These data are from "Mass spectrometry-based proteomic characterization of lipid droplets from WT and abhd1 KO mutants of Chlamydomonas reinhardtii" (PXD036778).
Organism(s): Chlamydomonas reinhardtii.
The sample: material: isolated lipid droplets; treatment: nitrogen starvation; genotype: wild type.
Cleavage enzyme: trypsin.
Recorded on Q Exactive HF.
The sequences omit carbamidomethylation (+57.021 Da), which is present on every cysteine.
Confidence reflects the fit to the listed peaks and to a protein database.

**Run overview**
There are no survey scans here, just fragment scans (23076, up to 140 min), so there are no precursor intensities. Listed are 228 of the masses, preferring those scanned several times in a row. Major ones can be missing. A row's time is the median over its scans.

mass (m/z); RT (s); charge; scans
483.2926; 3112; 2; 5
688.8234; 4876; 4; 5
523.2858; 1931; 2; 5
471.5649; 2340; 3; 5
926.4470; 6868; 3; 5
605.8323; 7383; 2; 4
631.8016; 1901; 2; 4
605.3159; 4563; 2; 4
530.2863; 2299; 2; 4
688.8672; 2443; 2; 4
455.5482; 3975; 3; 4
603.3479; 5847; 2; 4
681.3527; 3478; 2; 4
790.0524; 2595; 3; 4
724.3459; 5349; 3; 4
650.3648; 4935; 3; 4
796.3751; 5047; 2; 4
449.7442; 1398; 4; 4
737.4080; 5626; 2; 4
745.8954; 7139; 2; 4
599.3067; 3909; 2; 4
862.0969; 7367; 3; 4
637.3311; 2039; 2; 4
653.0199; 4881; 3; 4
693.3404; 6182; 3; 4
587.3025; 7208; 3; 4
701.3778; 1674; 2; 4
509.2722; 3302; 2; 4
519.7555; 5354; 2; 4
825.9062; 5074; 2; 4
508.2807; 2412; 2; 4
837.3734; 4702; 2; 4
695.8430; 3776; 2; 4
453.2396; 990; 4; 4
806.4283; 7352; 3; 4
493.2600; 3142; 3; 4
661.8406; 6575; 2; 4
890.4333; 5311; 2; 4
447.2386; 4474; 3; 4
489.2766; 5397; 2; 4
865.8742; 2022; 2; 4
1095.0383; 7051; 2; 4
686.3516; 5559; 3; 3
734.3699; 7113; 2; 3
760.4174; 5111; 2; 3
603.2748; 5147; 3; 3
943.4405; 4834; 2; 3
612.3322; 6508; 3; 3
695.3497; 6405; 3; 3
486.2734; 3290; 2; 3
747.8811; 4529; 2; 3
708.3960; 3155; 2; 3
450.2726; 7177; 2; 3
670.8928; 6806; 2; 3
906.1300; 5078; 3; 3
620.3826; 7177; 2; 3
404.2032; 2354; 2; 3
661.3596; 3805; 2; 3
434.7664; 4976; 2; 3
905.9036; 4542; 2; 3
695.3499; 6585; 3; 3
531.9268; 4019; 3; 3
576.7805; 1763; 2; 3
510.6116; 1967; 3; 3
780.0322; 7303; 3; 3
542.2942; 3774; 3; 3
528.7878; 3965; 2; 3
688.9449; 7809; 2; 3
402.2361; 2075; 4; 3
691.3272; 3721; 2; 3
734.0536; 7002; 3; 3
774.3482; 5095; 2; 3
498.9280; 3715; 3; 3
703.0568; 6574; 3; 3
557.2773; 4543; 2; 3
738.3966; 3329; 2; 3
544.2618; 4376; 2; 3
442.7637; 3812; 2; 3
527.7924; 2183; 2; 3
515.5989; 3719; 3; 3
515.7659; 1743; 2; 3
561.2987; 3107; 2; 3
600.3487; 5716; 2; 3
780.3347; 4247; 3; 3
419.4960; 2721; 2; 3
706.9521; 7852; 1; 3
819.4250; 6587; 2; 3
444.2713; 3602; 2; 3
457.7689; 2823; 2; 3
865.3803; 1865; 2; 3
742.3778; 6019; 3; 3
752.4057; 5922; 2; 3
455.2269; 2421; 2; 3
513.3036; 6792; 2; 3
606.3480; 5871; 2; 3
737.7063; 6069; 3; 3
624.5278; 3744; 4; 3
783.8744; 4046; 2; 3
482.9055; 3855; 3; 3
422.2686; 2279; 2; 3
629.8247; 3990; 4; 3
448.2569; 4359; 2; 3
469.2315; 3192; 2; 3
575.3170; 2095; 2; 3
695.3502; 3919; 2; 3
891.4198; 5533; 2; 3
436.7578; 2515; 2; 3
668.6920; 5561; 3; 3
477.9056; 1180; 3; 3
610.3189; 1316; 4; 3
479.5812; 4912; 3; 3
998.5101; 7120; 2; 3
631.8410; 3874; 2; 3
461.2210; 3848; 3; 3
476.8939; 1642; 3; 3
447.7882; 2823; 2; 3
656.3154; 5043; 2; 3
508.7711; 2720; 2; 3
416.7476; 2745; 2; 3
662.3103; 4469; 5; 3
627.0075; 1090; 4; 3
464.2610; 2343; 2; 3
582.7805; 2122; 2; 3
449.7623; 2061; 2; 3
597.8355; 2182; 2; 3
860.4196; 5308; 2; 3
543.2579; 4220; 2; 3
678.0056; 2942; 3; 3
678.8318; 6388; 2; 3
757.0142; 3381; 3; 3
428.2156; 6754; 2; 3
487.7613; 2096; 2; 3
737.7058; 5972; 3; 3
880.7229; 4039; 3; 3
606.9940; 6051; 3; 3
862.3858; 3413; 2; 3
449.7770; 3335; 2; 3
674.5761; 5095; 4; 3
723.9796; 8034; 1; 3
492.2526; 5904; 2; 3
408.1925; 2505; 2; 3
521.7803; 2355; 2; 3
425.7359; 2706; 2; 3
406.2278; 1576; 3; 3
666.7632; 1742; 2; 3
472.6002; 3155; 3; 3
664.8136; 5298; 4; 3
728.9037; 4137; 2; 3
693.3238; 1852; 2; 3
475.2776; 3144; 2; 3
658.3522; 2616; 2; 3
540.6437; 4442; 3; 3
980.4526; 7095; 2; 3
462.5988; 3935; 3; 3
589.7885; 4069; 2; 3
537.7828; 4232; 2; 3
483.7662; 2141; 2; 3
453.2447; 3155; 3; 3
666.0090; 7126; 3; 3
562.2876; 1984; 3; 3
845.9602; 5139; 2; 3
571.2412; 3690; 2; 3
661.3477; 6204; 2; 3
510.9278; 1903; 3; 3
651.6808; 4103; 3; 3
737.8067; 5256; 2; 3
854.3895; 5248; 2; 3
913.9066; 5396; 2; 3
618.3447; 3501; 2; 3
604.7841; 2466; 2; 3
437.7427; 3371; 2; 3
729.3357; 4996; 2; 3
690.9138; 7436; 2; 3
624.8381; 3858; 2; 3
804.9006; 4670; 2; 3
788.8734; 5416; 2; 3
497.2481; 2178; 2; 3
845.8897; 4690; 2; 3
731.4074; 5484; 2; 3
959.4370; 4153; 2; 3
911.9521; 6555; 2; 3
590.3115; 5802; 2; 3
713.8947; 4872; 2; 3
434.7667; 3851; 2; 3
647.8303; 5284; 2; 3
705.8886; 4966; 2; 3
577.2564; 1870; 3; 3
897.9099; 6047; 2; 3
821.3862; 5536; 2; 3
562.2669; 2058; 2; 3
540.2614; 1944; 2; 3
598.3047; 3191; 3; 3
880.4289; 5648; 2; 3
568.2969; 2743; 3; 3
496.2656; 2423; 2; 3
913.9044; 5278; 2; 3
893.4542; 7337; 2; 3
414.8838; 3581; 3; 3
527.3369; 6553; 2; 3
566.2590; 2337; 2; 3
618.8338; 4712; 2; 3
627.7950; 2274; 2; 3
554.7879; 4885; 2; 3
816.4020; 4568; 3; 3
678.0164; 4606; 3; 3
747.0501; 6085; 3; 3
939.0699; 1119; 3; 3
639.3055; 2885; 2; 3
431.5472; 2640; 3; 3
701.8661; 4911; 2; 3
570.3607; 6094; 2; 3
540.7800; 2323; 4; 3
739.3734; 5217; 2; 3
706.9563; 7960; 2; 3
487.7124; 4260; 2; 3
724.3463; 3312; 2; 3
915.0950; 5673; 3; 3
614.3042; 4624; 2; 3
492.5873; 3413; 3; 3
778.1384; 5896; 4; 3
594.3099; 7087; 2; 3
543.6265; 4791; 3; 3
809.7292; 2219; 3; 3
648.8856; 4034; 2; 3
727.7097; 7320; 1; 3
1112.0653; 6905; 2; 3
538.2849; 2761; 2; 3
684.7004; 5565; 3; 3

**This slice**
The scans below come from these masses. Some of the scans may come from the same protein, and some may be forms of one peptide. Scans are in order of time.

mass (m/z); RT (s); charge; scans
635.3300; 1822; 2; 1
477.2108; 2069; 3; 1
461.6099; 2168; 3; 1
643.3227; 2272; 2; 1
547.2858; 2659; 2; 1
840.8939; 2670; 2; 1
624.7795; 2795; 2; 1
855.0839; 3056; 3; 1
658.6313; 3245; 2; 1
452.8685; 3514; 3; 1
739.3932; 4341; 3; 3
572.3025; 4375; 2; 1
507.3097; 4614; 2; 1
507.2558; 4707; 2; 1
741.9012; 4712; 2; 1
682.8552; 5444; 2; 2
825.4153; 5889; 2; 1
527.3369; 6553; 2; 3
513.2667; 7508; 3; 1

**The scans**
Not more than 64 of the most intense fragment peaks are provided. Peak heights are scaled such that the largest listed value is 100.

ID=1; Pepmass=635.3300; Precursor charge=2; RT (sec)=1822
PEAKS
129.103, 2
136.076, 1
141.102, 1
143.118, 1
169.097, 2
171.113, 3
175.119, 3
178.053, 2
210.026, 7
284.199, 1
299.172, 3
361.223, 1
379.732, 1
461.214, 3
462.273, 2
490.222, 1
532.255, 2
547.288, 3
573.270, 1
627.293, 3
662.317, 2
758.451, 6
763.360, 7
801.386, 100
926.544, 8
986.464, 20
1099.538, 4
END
Leading candidate: AVLGQPTAAGGGDR
Probability correct: 0.90
Other candidates: none
From: U-box domain-containing protein (CHLRE_10g444100v5, A0A2K3DAP7)
What each peak is: a2 = 143.118 | b2 = 171.113 | y1 = 175.119 | b3 = 284.199 | int(LGQ) = 299.172 | y5 = 461.214 | y6 = 532.255 | y9 = 801.386 | y11 = 986.464 | y12 = 1099.538

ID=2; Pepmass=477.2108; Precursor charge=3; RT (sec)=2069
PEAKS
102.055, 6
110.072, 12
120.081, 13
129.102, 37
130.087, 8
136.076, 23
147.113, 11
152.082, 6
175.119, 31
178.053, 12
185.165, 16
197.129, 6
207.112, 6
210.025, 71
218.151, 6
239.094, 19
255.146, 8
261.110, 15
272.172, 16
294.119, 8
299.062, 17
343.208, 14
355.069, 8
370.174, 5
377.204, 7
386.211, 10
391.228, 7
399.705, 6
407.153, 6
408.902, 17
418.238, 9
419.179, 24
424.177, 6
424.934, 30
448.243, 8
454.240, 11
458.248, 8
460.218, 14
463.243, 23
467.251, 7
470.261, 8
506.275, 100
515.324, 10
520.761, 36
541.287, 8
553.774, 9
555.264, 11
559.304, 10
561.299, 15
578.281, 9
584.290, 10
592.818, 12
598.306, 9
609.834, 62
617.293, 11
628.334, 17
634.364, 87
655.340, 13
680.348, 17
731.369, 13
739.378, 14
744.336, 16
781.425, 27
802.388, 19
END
Leading candidate: NCDDGSFKYAPR
Probability correct: 0.99
Other candidates: none
From: Fe2OG dioxygenase domain-containing protein (CHLRE_10g424900v5, A0A2K3D9F8)
What each peak is: imm. F = 120.081 | imm. Y = 136.076 | y1 = 175.119 | y2-NH3 = 255.146 | y2 = 272.172 | y3 = 343.208 | y6^2 = 391.228 | y8-H2O^2 = 454.240 | y8^2 = 463.243 | y4 = 506.275 | y9^2 = 520.761 | y10^2 = 578.281 | y5 = 634.364 | y6 = 781.425

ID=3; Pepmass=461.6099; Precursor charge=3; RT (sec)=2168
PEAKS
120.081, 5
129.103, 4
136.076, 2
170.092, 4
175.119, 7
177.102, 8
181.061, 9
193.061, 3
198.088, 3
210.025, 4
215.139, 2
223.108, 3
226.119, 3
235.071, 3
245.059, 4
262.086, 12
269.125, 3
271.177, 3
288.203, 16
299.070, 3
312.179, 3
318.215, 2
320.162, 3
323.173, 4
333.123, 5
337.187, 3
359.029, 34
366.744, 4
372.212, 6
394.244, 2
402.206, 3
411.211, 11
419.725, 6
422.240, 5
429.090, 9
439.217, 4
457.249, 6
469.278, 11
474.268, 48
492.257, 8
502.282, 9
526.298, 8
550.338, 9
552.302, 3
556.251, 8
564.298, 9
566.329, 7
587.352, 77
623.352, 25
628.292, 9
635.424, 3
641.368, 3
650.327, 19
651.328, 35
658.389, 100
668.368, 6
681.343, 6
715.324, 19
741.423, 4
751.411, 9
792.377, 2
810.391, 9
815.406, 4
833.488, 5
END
Leading candidate: PPQVKPLPGPPQK
Probability correct: 0.90
Other candidates: none
From: CRAL-TRIO domain-containing protein (CHLRE_12g527050v5, A0A2K3D4I8)
What each peak is: y1-H2O = 129.103 | b2-H2O = 177.102 | y6^2 = 312.179 | b3 = 323.173 | a4 = 394.244 | b4 = 422.240 | y4 = 469.278 | y5 = 526.298 | b5 = 550.338 | y6 = 623.352 | y8 = 833.488
Probable co-eluting peptide: NM[+15.9949]ALGELR/2 at m/z 460.24, with y1 = 175.119 | b2 = 262.086 | y2 = 288.203 | b3 = 333.123 | y4 = 474.268 | y5 = 587.352 | y6 = 658.389

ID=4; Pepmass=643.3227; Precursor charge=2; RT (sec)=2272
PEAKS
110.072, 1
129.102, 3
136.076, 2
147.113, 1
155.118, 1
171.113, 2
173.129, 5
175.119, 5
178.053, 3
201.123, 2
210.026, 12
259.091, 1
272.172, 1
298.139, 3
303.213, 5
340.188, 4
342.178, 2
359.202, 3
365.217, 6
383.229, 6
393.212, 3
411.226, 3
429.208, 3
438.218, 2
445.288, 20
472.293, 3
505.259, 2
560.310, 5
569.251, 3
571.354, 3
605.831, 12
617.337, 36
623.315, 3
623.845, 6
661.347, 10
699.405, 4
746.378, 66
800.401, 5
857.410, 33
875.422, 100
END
Leading candidate: [-17.0265]-QVSIEEGDAKAR
Probability correct: 0.99
Other candidates: none
From: Uncharacterized protein (CHLRE_01g047550v5, A8HN42)
What each peak is: int(SI-CO) = 173.129 | y1 = 175.119 | int(SI) = 201.123 | int(EE) = 259.091 | b3 = 298.139 | a4 = 383.229 | b4-H2O = 393.212 | b4 = 411.226 | y8-H2O^2 = 429.208 | y8^2 = 438.218 | y4 = 445.288 | y5 = 560.310 | y6 = 617.337 | y7 = 746.378 | y8-H2O = 857.410 | y8 = 875.422

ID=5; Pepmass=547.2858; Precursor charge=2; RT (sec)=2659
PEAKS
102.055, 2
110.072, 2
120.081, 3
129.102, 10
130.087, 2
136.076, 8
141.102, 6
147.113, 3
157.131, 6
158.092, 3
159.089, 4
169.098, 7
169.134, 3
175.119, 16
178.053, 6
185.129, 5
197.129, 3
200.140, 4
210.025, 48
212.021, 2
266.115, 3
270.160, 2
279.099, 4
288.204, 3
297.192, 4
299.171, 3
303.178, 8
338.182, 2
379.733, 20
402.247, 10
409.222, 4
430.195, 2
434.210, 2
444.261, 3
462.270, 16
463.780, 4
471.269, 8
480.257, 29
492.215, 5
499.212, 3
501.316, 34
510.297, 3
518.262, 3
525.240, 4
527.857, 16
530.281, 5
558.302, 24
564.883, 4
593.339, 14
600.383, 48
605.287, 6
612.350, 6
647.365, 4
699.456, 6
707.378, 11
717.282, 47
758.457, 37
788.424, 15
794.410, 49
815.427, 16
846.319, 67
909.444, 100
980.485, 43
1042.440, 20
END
Leading candidate: LANEVTYQR
Probability correct: 0.40
Other candidates: none
From: DNA helicase (CHLRE_10g442650v5, A0A2K3DAL4), if the peptide is right
What each peak is: imm. E = 102.055 | imm. Y = 136.076 | a2 = 157.131 | y1-NH3 = 158.092 | y1 = 175.119 | b2 = 185.129 | b3 = 299.171 | y2 = 303.178 | y7 = 909.444 | y8 = 980.485
Probable co-eluting peptide: NDRDTDEPVVVVAGR/3 at m/z 547.95, with y4 = 402.247 | y5 = 501.316 | y6 = 600.383 | y7 = 699.456 | b6 = 717.282 | b7 = 846.319 | b9 = 1042.440

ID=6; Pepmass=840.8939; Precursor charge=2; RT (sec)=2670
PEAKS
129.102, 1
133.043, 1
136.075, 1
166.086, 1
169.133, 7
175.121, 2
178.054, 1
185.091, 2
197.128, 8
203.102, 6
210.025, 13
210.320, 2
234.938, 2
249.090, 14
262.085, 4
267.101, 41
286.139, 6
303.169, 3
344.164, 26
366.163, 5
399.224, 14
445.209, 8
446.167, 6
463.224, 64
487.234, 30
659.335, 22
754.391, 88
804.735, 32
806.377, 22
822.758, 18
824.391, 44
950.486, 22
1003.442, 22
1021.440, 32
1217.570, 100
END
Leading candidate: TTTCPTCKAPVPVM[+15.9949]T at M+1
Probability correct: 0.90
Other candidates: none
From: Uncharacterized protein (CHLRE_06g296500v5, A8IPD5)
What each peak is: imm. C(cam) = 133.043 | int(PV-CO) = 169.133 | b2-H2O = 185.091 | int(PV) = 197.128 | b2 = 203.102 | y2-H2O = 249.090 | int(TC) = 262.085 | y2 = 267.101 | b3-H2O = 286.139 | int(PVM[+15.9949]) = 344.164 | y3 = 366.163 | y4-CH4SO = 399.224 | y4-H2O = 445.209 | b4-H2O = 446.167 | y4 = 463.224 | int(PTCK) = 487.234 | y6 = 659.335 | b9-H2O = 1003.442 | b9 = 1021.440 | b11 = 1217.570

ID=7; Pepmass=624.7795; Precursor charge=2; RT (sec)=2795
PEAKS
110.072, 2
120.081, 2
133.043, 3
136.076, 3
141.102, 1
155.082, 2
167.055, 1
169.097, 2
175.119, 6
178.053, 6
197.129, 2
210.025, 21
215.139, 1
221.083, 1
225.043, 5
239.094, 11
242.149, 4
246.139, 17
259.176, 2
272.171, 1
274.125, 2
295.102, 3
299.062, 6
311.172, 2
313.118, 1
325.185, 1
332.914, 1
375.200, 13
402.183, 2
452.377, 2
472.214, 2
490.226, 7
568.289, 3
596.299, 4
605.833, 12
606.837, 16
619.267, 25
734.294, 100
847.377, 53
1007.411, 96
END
Leading candidate: AGLCIDEDEAR
Probability correct: 0.99
Other candidates: none
From: Uncharacterized protein (CHLRE_16g657350v5, A8J8I4)
What each peak is: imm. C(cam) = 133.043 | y1 = 175.119 | b3 = 242.149 | int(LC) = 274.125 | y3 = 375.200 | b4 = 402.183 | y4-H2O = 472.214 | y4 = 490.226 | y5 = 619.267 | y6 = 734.294 | y7 = 847.377 | y8 = 1007.411

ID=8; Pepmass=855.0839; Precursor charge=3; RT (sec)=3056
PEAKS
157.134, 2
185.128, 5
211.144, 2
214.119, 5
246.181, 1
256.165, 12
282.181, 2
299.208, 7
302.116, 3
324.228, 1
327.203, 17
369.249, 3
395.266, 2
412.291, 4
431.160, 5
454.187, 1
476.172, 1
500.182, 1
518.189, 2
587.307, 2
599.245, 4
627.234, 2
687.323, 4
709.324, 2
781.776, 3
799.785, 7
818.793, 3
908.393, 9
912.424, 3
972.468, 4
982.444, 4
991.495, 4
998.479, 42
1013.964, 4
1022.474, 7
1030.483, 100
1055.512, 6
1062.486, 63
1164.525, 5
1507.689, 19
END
Leading candidate: IAAALPGM[+15.9949]ESVTQNKQEQM[+15.9949]EEVK
Probability correct: 0.90
Other candidates: none
From: Uncharacterized protein (CHLRE_01g047550v5, A8HN42)
What each peak is: a2 = 157.134 | b2 = 185.128 | int(LP) = 211.144 | int(AAA) = 214.119 | y2 = 246.181 | b3 = 256.165 | int(ALP) = 282.181 | a4 = 299.208 | int(PGM[+15.9949]) = 302.116 | b4 = 327.203 | int(PGM[+15.9949]E) = 431.160 | int(PGM[+15.9949]ES) = 518.189 | y5-CH4SO = 587.307 | y7 = 908.393 | y8-CH4SO = 972.468 | y17^2 = 1013.964 | b19^2 = 1030.483 | y18^2 = 1062.486 | y12 = 1507.689

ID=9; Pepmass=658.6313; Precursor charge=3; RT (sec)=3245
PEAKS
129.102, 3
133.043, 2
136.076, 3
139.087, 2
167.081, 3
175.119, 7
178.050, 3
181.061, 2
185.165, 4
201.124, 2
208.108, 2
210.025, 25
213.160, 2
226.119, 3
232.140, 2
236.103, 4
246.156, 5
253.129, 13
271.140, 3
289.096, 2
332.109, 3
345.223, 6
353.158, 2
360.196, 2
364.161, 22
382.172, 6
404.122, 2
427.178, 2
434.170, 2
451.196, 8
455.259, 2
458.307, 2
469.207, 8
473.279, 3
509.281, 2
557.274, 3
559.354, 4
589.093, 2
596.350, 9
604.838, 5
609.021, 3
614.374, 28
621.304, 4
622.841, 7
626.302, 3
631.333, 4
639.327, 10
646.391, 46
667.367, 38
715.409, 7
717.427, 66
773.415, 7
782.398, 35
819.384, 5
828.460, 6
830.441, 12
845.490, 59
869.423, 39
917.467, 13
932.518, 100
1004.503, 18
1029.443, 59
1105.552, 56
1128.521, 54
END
Leading candidate: CQDESLIVCSN[+0.9840]GHIQGR
Probability correct: 0.99
Other candidates: none
From: Mce/MlaD domain-containing protein (CHLRE_16g694400v5, A0A2K3CSB1)
What each peak is: a1 = 133.043 | y1 = 175.119 | y2 = 232.140 | b2 = 289.096 | int(DES) = 332.109 | y3 = 360.196 | b3 = 404.122 | y4 = 473.279 | y11^2 = 621.304 | y6 = 667.367 | y7 = 782.398 | y8 = 869.423 | y9 = 1029.443 | y10 = 1128.521

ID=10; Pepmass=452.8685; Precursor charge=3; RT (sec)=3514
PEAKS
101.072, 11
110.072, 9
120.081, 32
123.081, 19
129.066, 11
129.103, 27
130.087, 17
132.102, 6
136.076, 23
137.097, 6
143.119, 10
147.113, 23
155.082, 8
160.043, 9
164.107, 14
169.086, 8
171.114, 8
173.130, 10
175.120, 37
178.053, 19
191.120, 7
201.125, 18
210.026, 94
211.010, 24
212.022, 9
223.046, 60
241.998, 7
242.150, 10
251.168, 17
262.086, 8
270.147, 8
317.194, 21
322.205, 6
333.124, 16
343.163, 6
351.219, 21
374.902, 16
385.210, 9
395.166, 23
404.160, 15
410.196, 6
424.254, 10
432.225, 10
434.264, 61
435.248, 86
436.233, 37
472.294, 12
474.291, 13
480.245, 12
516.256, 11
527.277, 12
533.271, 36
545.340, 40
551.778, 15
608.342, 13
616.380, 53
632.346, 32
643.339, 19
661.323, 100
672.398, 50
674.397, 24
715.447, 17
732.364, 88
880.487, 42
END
Leading candidate: no confident match

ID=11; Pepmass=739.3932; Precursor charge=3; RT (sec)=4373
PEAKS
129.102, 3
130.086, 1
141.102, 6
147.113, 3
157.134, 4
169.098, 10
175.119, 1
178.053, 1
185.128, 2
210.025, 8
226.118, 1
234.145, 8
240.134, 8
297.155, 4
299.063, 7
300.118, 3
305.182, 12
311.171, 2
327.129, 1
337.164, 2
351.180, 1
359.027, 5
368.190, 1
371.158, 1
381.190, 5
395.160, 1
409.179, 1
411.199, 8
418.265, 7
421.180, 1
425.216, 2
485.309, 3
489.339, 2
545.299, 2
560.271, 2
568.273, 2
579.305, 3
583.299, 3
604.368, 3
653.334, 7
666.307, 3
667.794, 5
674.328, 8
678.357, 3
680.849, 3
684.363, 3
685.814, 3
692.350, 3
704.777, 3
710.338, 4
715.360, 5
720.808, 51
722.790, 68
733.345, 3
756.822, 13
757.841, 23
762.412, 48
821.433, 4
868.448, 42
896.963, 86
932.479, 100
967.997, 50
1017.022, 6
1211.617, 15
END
Leading candidate: ALPAAGPDGVRPPSPNDSVIASK
Probability correct: 0.99
Other candidates: none
From: Uncharacterized protein (CHLRE_12g519300v5, A8J635)
What each peak is: y1-H2O = 129.102 | y1-NH3 = 130.086 | int(PA-CO) = 141.102 | y1 = 147.113 | a2 = 157.134 | int(PA) = 169.098 | b2 = 185.128 | int(AGP) = 226.118 | y2 = 234.145 | int(PAA) = 240.134 | int(PAAG) = 297.155 | y3 = 305.182 | int(PND) = 327.129 | y4 = 418.265 | y6 = 604.368 | y13^2 = 684.363 | y15^2 = 762.412 | y17^2 = 868.448 | y18^2 = 896.963 | y19^2 = 932.479 | y20^2 = 967.997 | y12 = 1211.617

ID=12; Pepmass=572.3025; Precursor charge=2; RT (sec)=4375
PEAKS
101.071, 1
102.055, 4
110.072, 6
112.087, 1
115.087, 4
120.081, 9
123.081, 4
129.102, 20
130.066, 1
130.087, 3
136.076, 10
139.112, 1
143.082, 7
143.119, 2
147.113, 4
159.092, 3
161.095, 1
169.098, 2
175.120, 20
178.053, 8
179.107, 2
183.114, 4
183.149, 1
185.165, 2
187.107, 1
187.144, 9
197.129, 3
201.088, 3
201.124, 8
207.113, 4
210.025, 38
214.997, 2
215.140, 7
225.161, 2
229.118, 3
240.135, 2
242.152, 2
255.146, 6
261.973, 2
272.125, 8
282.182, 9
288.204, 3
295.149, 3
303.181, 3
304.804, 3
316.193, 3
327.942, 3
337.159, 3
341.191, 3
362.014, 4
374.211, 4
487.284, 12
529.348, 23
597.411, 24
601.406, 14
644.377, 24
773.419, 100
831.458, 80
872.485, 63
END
Leading candidate: AAEVEDLLQR
Probability correct: 0.99
Other candidates: none
From: Uncharacterized protein (CHLRE_06g280900v5, A8J213)
What each peak is: imm. Q = 101.071 | imm. E = 102.055 | imm. R-NH3 = 112.087 | a2 = 115.087 | b2 = 143.082 | y1 = 175.120 | int(AE) = 201.088 | int(EV-CO) = 201.124 | int(EV) = 229.118 | int(LQ) = 242.152 | b3 = 272.125 | y2 = 303.181 | y4 = 529.348 | y5 = 644.377 | y6 = 773.419 | y7 = 872.485

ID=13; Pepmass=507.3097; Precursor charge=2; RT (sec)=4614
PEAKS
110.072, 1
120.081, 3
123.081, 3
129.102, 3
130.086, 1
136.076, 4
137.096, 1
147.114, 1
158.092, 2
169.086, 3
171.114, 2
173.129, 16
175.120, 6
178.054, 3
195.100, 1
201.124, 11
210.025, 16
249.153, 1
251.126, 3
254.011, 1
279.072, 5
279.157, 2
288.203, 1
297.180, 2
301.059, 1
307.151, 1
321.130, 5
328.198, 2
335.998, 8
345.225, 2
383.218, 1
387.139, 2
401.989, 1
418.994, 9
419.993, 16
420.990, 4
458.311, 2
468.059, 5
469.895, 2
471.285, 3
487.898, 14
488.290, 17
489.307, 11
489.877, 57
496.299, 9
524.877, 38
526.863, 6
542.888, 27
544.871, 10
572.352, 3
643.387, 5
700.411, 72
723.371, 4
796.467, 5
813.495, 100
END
Leading candidate: TVLGANLGLR
Probability correct: 0.99
Other candidates: none
From: FCP1 homology domain-containing protein (CHLRE_06g284450v5, A0A2K3DPV7)
What each peak is: y1-NH3 = 158.092 | int(LG) = 171.114 | a2 = 173.129 | y1 = 175.120 | b2 = 201.124 | y2 = 288.203 | y3-NH3 = 328.198 | y3 = 345.225 | y4 = 458.311 | y5 = 572.352 | y6 = 643.387 | y7 = 700.411 | y8-NH3 = 796.467 | y8 = 813.495

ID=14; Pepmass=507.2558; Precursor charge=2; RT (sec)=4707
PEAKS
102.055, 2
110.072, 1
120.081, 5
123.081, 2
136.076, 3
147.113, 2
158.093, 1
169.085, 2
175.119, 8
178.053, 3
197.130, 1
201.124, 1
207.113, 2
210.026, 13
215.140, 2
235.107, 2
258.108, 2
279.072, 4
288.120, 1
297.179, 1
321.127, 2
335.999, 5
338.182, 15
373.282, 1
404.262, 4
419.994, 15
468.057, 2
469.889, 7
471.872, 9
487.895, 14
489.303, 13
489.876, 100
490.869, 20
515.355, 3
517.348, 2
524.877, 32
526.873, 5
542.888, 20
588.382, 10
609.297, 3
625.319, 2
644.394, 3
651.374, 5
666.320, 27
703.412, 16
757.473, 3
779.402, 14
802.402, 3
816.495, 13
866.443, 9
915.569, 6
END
Leading candidate: FSLGGVDYR
Probability correct: 0.99
Other candidates: none
From: Aldose 1-epimerase (CHLRE_06g262050v5, A8HXA9)
What each peak is: imm. F = 120.081 | imm. Y = 136.076 | y1-NH3 = 158.093 | y1 = 175.119 | a2 = 207.113 | b2 = 235.107 | y2 = 338.182 | y5 = 609.297 | y6 = 666.320 | y7 = 779.402 | y8 = 866.443
Probable co-eluting peptide: GAELEAALLK/2 at m/z 507.80, with y1 = 147.113 | b3 = 258.108 | y3 = 373.282 | y5 = 515.355 | y6 = 644.394

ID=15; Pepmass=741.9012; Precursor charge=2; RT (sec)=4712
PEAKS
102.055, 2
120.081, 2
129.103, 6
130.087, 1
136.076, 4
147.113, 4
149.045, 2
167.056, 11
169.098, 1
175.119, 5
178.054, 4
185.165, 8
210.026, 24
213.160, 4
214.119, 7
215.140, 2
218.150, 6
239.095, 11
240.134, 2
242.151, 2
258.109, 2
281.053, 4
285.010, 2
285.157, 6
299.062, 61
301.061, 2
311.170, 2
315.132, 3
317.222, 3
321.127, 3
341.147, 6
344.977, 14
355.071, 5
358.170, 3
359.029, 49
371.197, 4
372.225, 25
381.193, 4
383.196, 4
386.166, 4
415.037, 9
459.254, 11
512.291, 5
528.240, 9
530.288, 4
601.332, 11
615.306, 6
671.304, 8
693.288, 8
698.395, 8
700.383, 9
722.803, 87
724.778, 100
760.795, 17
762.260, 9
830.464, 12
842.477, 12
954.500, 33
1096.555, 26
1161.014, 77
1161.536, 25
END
Leading candidate: GGEAAAAIAAVAASPGAK
Probability correct: 0.90
Other candidates: none
From: Uncharacterized protein (CHLRE_06g296500v5, A8IPD5)
What each peak is: imm. E = 102.055 | y1-H2O = 129.103 | y1-NH3 = 130.087 | y1 = 147.113 | y2 = 218.150 | b4 = 315.132 | a5 = 358.170 | y4 = 372.225 | b5 = 386.166 | y5 = 459.254 | y6-H2O = 512.291 | b7 = 528.240 | y6 = 530.288 | y7 = 601.332 | y10 = 842.477

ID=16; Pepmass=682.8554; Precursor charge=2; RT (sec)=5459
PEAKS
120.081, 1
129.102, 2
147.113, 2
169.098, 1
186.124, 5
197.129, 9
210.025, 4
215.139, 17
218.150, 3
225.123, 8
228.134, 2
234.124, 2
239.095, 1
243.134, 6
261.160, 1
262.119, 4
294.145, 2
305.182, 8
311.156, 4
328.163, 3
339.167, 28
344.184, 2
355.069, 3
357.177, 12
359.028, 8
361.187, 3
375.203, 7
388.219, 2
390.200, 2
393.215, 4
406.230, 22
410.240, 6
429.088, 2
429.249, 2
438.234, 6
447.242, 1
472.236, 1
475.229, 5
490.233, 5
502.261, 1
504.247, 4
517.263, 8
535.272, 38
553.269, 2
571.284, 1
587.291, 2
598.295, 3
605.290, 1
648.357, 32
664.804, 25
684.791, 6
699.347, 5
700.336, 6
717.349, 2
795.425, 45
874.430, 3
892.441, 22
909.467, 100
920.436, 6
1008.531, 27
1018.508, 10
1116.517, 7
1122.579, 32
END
Leading candidate: ELNVNFIETSAK
Probability correct: 0.99
Other candidates: none
From: Uncharacterized protein (CHLRE_01g047550v5, A8HN42)
What each peak is: imm. F = 120.081 | y1-H2O = 129.102 | y1 = 147.113 | a2 = 215.139 | y2 = 218.150 | b2-H2O = 225.123 | int(LN) = 228.134 | int(NF-CO) = 234.124 | b2 = 243.134 | int(FI) = 261.160 | int(NF) = 262.119 | y3 = 305.182 | int(NVN) = 328.163 | b3-H2O = 339.167 | int(IET) = 344.184 | b3 = 357.177 | int(VNF) = 361.187 | int(NFI) = 375.203 | y4-H2O = 388.219 | int(FIE) = 390.200 | y4 = 406.230 | b4-H2O = 438.234 | int(NVNF) = 475.229 | int(NFIE) = 504.247 | y5-H2O = 517.263 | y5 = 535.272 | y6 = 648.357 | b6-H2O = 699.347 | b6-NH3 = 700.336 | y7 = 795.425 | y8-NH3 = 892.441 | y8 = 909.467 | y9 = 1008.531 | y10 = 1122.579

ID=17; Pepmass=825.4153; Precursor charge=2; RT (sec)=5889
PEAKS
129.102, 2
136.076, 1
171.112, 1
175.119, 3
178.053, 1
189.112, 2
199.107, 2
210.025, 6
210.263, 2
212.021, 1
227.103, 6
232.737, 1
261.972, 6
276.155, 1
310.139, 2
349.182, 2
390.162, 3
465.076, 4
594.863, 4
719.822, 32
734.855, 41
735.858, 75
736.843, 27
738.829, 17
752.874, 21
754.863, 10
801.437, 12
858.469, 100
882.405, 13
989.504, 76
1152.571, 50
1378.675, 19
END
Leading candidate: IGTPEYMGPELISSR
Probability correct: 0.99
Other candidates: none
From: Uncharacterized protein (CHLRE_16g657350v5, A8J8I4)
What each peak is: imm. Y = 136.076 | b2 = 171.112 | y1 = 175.119 | int(TP) = 199.107 | int(PE) = 227.103 | y3 = 349.182 | y7 = 801.437 | y8 = 858.469 | y9 = 989.504 | y10 = 1152.571 | y12 = 1378.675

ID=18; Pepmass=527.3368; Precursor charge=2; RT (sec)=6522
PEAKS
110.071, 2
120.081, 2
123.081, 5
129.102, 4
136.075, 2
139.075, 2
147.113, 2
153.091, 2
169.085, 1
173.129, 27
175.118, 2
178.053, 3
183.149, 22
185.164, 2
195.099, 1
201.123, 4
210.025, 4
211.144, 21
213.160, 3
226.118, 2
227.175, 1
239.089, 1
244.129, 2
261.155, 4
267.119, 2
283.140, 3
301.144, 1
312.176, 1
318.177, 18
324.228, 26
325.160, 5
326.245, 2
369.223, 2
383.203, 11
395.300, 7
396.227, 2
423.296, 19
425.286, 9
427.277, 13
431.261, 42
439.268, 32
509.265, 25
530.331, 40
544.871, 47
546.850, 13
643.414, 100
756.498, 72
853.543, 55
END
Leading candidate: SIPLLVLGNK
Probability correct: 0.99
Other candidates: none
From: Uncharacterized protein (CHLRE_17g708250v5, A8IR89)
What each peak is: y1-H2O = 129.102 | y1 = 147.113 | a2 = 173.129 | int(IP-CO) = 183.149 | int(LV-CO) = 185.164 | b2 = 201.123 | int(IP) = 211.144 | int(LV) = 213.160 | int(LL) = 227.175 | y2-NH3 = 244.129 | y2 = 261.155 | y3 = 318.177 | int(IPL) = 324.228 | int(LLV) = 326.245 | int(PLLV) = 423.296 | y8^2 = 427.277 | y4 = 431.261 | y5 = 530.331 | y6 = 643.414 | y7 = 756.498 | y8 = 853.543

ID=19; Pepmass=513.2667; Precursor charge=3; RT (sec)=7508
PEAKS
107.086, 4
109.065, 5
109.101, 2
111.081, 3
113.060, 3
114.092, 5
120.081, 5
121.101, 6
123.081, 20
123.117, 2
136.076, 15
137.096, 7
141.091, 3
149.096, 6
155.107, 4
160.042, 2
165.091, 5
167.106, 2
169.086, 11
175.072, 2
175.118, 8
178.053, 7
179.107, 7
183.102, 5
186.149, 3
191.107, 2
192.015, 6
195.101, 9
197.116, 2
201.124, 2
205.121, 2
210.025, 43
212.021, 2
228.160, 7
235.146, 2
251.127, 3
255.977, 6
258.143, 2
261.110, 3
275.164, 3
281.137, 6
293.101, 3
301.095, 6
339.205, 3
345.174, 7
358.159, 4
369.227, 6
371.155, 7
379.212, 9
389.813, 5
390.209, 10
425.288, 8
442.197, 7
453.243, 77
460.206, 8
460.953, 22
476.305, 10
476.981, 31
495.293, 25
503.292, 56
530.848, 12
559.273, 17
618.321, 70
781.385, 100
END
Leading candidate: DSSVAVVVYDITNR
Probability correct: 0.99
Other candidates: none
From: Uncharacterized protein (CHLRE_01g047550v5, A8HN42)
What each peak is: imm. Y = 136.076 | a2 = 175.072 | y1 = 175.118 | int(SVA) = 258.143 | int(SSVA) = 345.174 | b4-H2O = 371.155 | y3 = 390.209 | b5-H2O = 442.197 | b5 = 460.206 | y4 = 503.292 | b6 = 559.273 | y5 = 618.321 | y6 = 781.385

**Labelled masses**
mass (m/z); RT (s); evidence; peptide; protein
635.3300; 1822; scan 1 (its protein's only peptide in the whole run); AVLGQPTAAGGGDR; U-box domain-containing protein (A0A2K3DAP7) (rests on one peptide)
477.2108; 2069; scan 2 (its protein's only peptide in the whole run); NCDDGSFKYAPR; Fe2OG dioxygenase domain-containing protein (A0A2K3D9F8) (rests on one peptide)
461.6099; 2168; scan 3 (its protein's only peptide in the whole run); PPQVKPLPGPPQK; CRAL-TRIO domain-containing protein (A0A2K3D4I8) (rests on one peptide)
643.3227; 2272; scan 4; [-17.0265]-QVSIEEGDAKAR; Uncharacterized protein (A8HN42)
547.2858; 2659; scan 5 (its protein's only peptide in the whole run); LANEVTYQR (only a guess); DNA helicase (A0A2K3DAL4), if the peptide is right (rests on one peptide)
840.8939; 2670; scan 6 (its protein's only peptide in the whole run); TTTCPTCKAPVPVM[+15.9949]T at M+1; Uncharacterized protein (A8IPD5) (rests on one peptide)
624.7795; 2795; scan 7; AGLCIDEDEAR; Uncharacterized protein (A8J8I4)
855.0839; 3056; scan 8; IAAALPGM[+15.9949]ESVTQNKQEQM[+15.9949]EEVK; Uncharacterized protein (A8HN42)
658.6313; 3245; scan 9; CQDESLIVCSN[+0.9840]GHIQGR; Mce/MlaD domain-containing protein (A0A2K3CSB1)
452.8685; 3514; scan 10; unlabelled; -
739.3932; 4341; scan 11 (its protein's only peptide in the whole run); ALPAAGPDGVRPPSPNDSVIASK; Uncharacterized protein (A8J635) (rests on one peptide)
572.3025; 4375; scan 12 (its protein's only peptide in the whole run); AAEVEDLLQR; Uncharacterized protein (A8J213) (rests on one peptide)
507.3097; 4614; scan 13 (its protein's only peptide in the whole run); TVLGANLGLR; FCP1 homology domain-containing protein (A0A2K3DPV7) (rests on one peptide)
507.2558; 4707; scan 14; FSLGGVDYR; Aldose 1-epimerase (A8HXA9)
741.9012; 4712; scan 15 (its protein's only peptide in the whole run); GGEAAAAIAAVAASPGAK; Uncharacterized protein (A8IPD5) (rests on one peptide)
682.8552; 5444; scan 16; ELNVNFIETSAK; Uncharacterized protein (A8HN42)
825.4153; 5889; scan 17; IGTPEYMGPELISSR; Uncharacterized protein (A8J8I4)
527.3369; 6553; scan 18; SIPLLVLGNK; Uncharacterized protein (A8IR89)
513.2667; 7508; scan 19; DSSVAVVVYDITNR; Uncharacterized protein (A8HN42)

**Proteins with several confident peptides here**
- Scans 4, 8, 16 and 19: 4 peptides of Uncharacterized protein (CHLRE_01g047550v5, A8HN42). These scans cover residues 83-96, 133-156 and 168-190 of its 211 residues.
- Scans 6 and 15: 2 peptides of Uncharacterized protein (CHLRE_06g296500v5, A8IPD5). These scans cover residues 619-636 and 638-652 of its 652 residues.
- Scans 7 and 17: 2 peptides of Uncharacterized protein (CHLRE_16g657350v5, A8J8I4). These scans cover residues 147-157 and 217-231 of its 416 residues.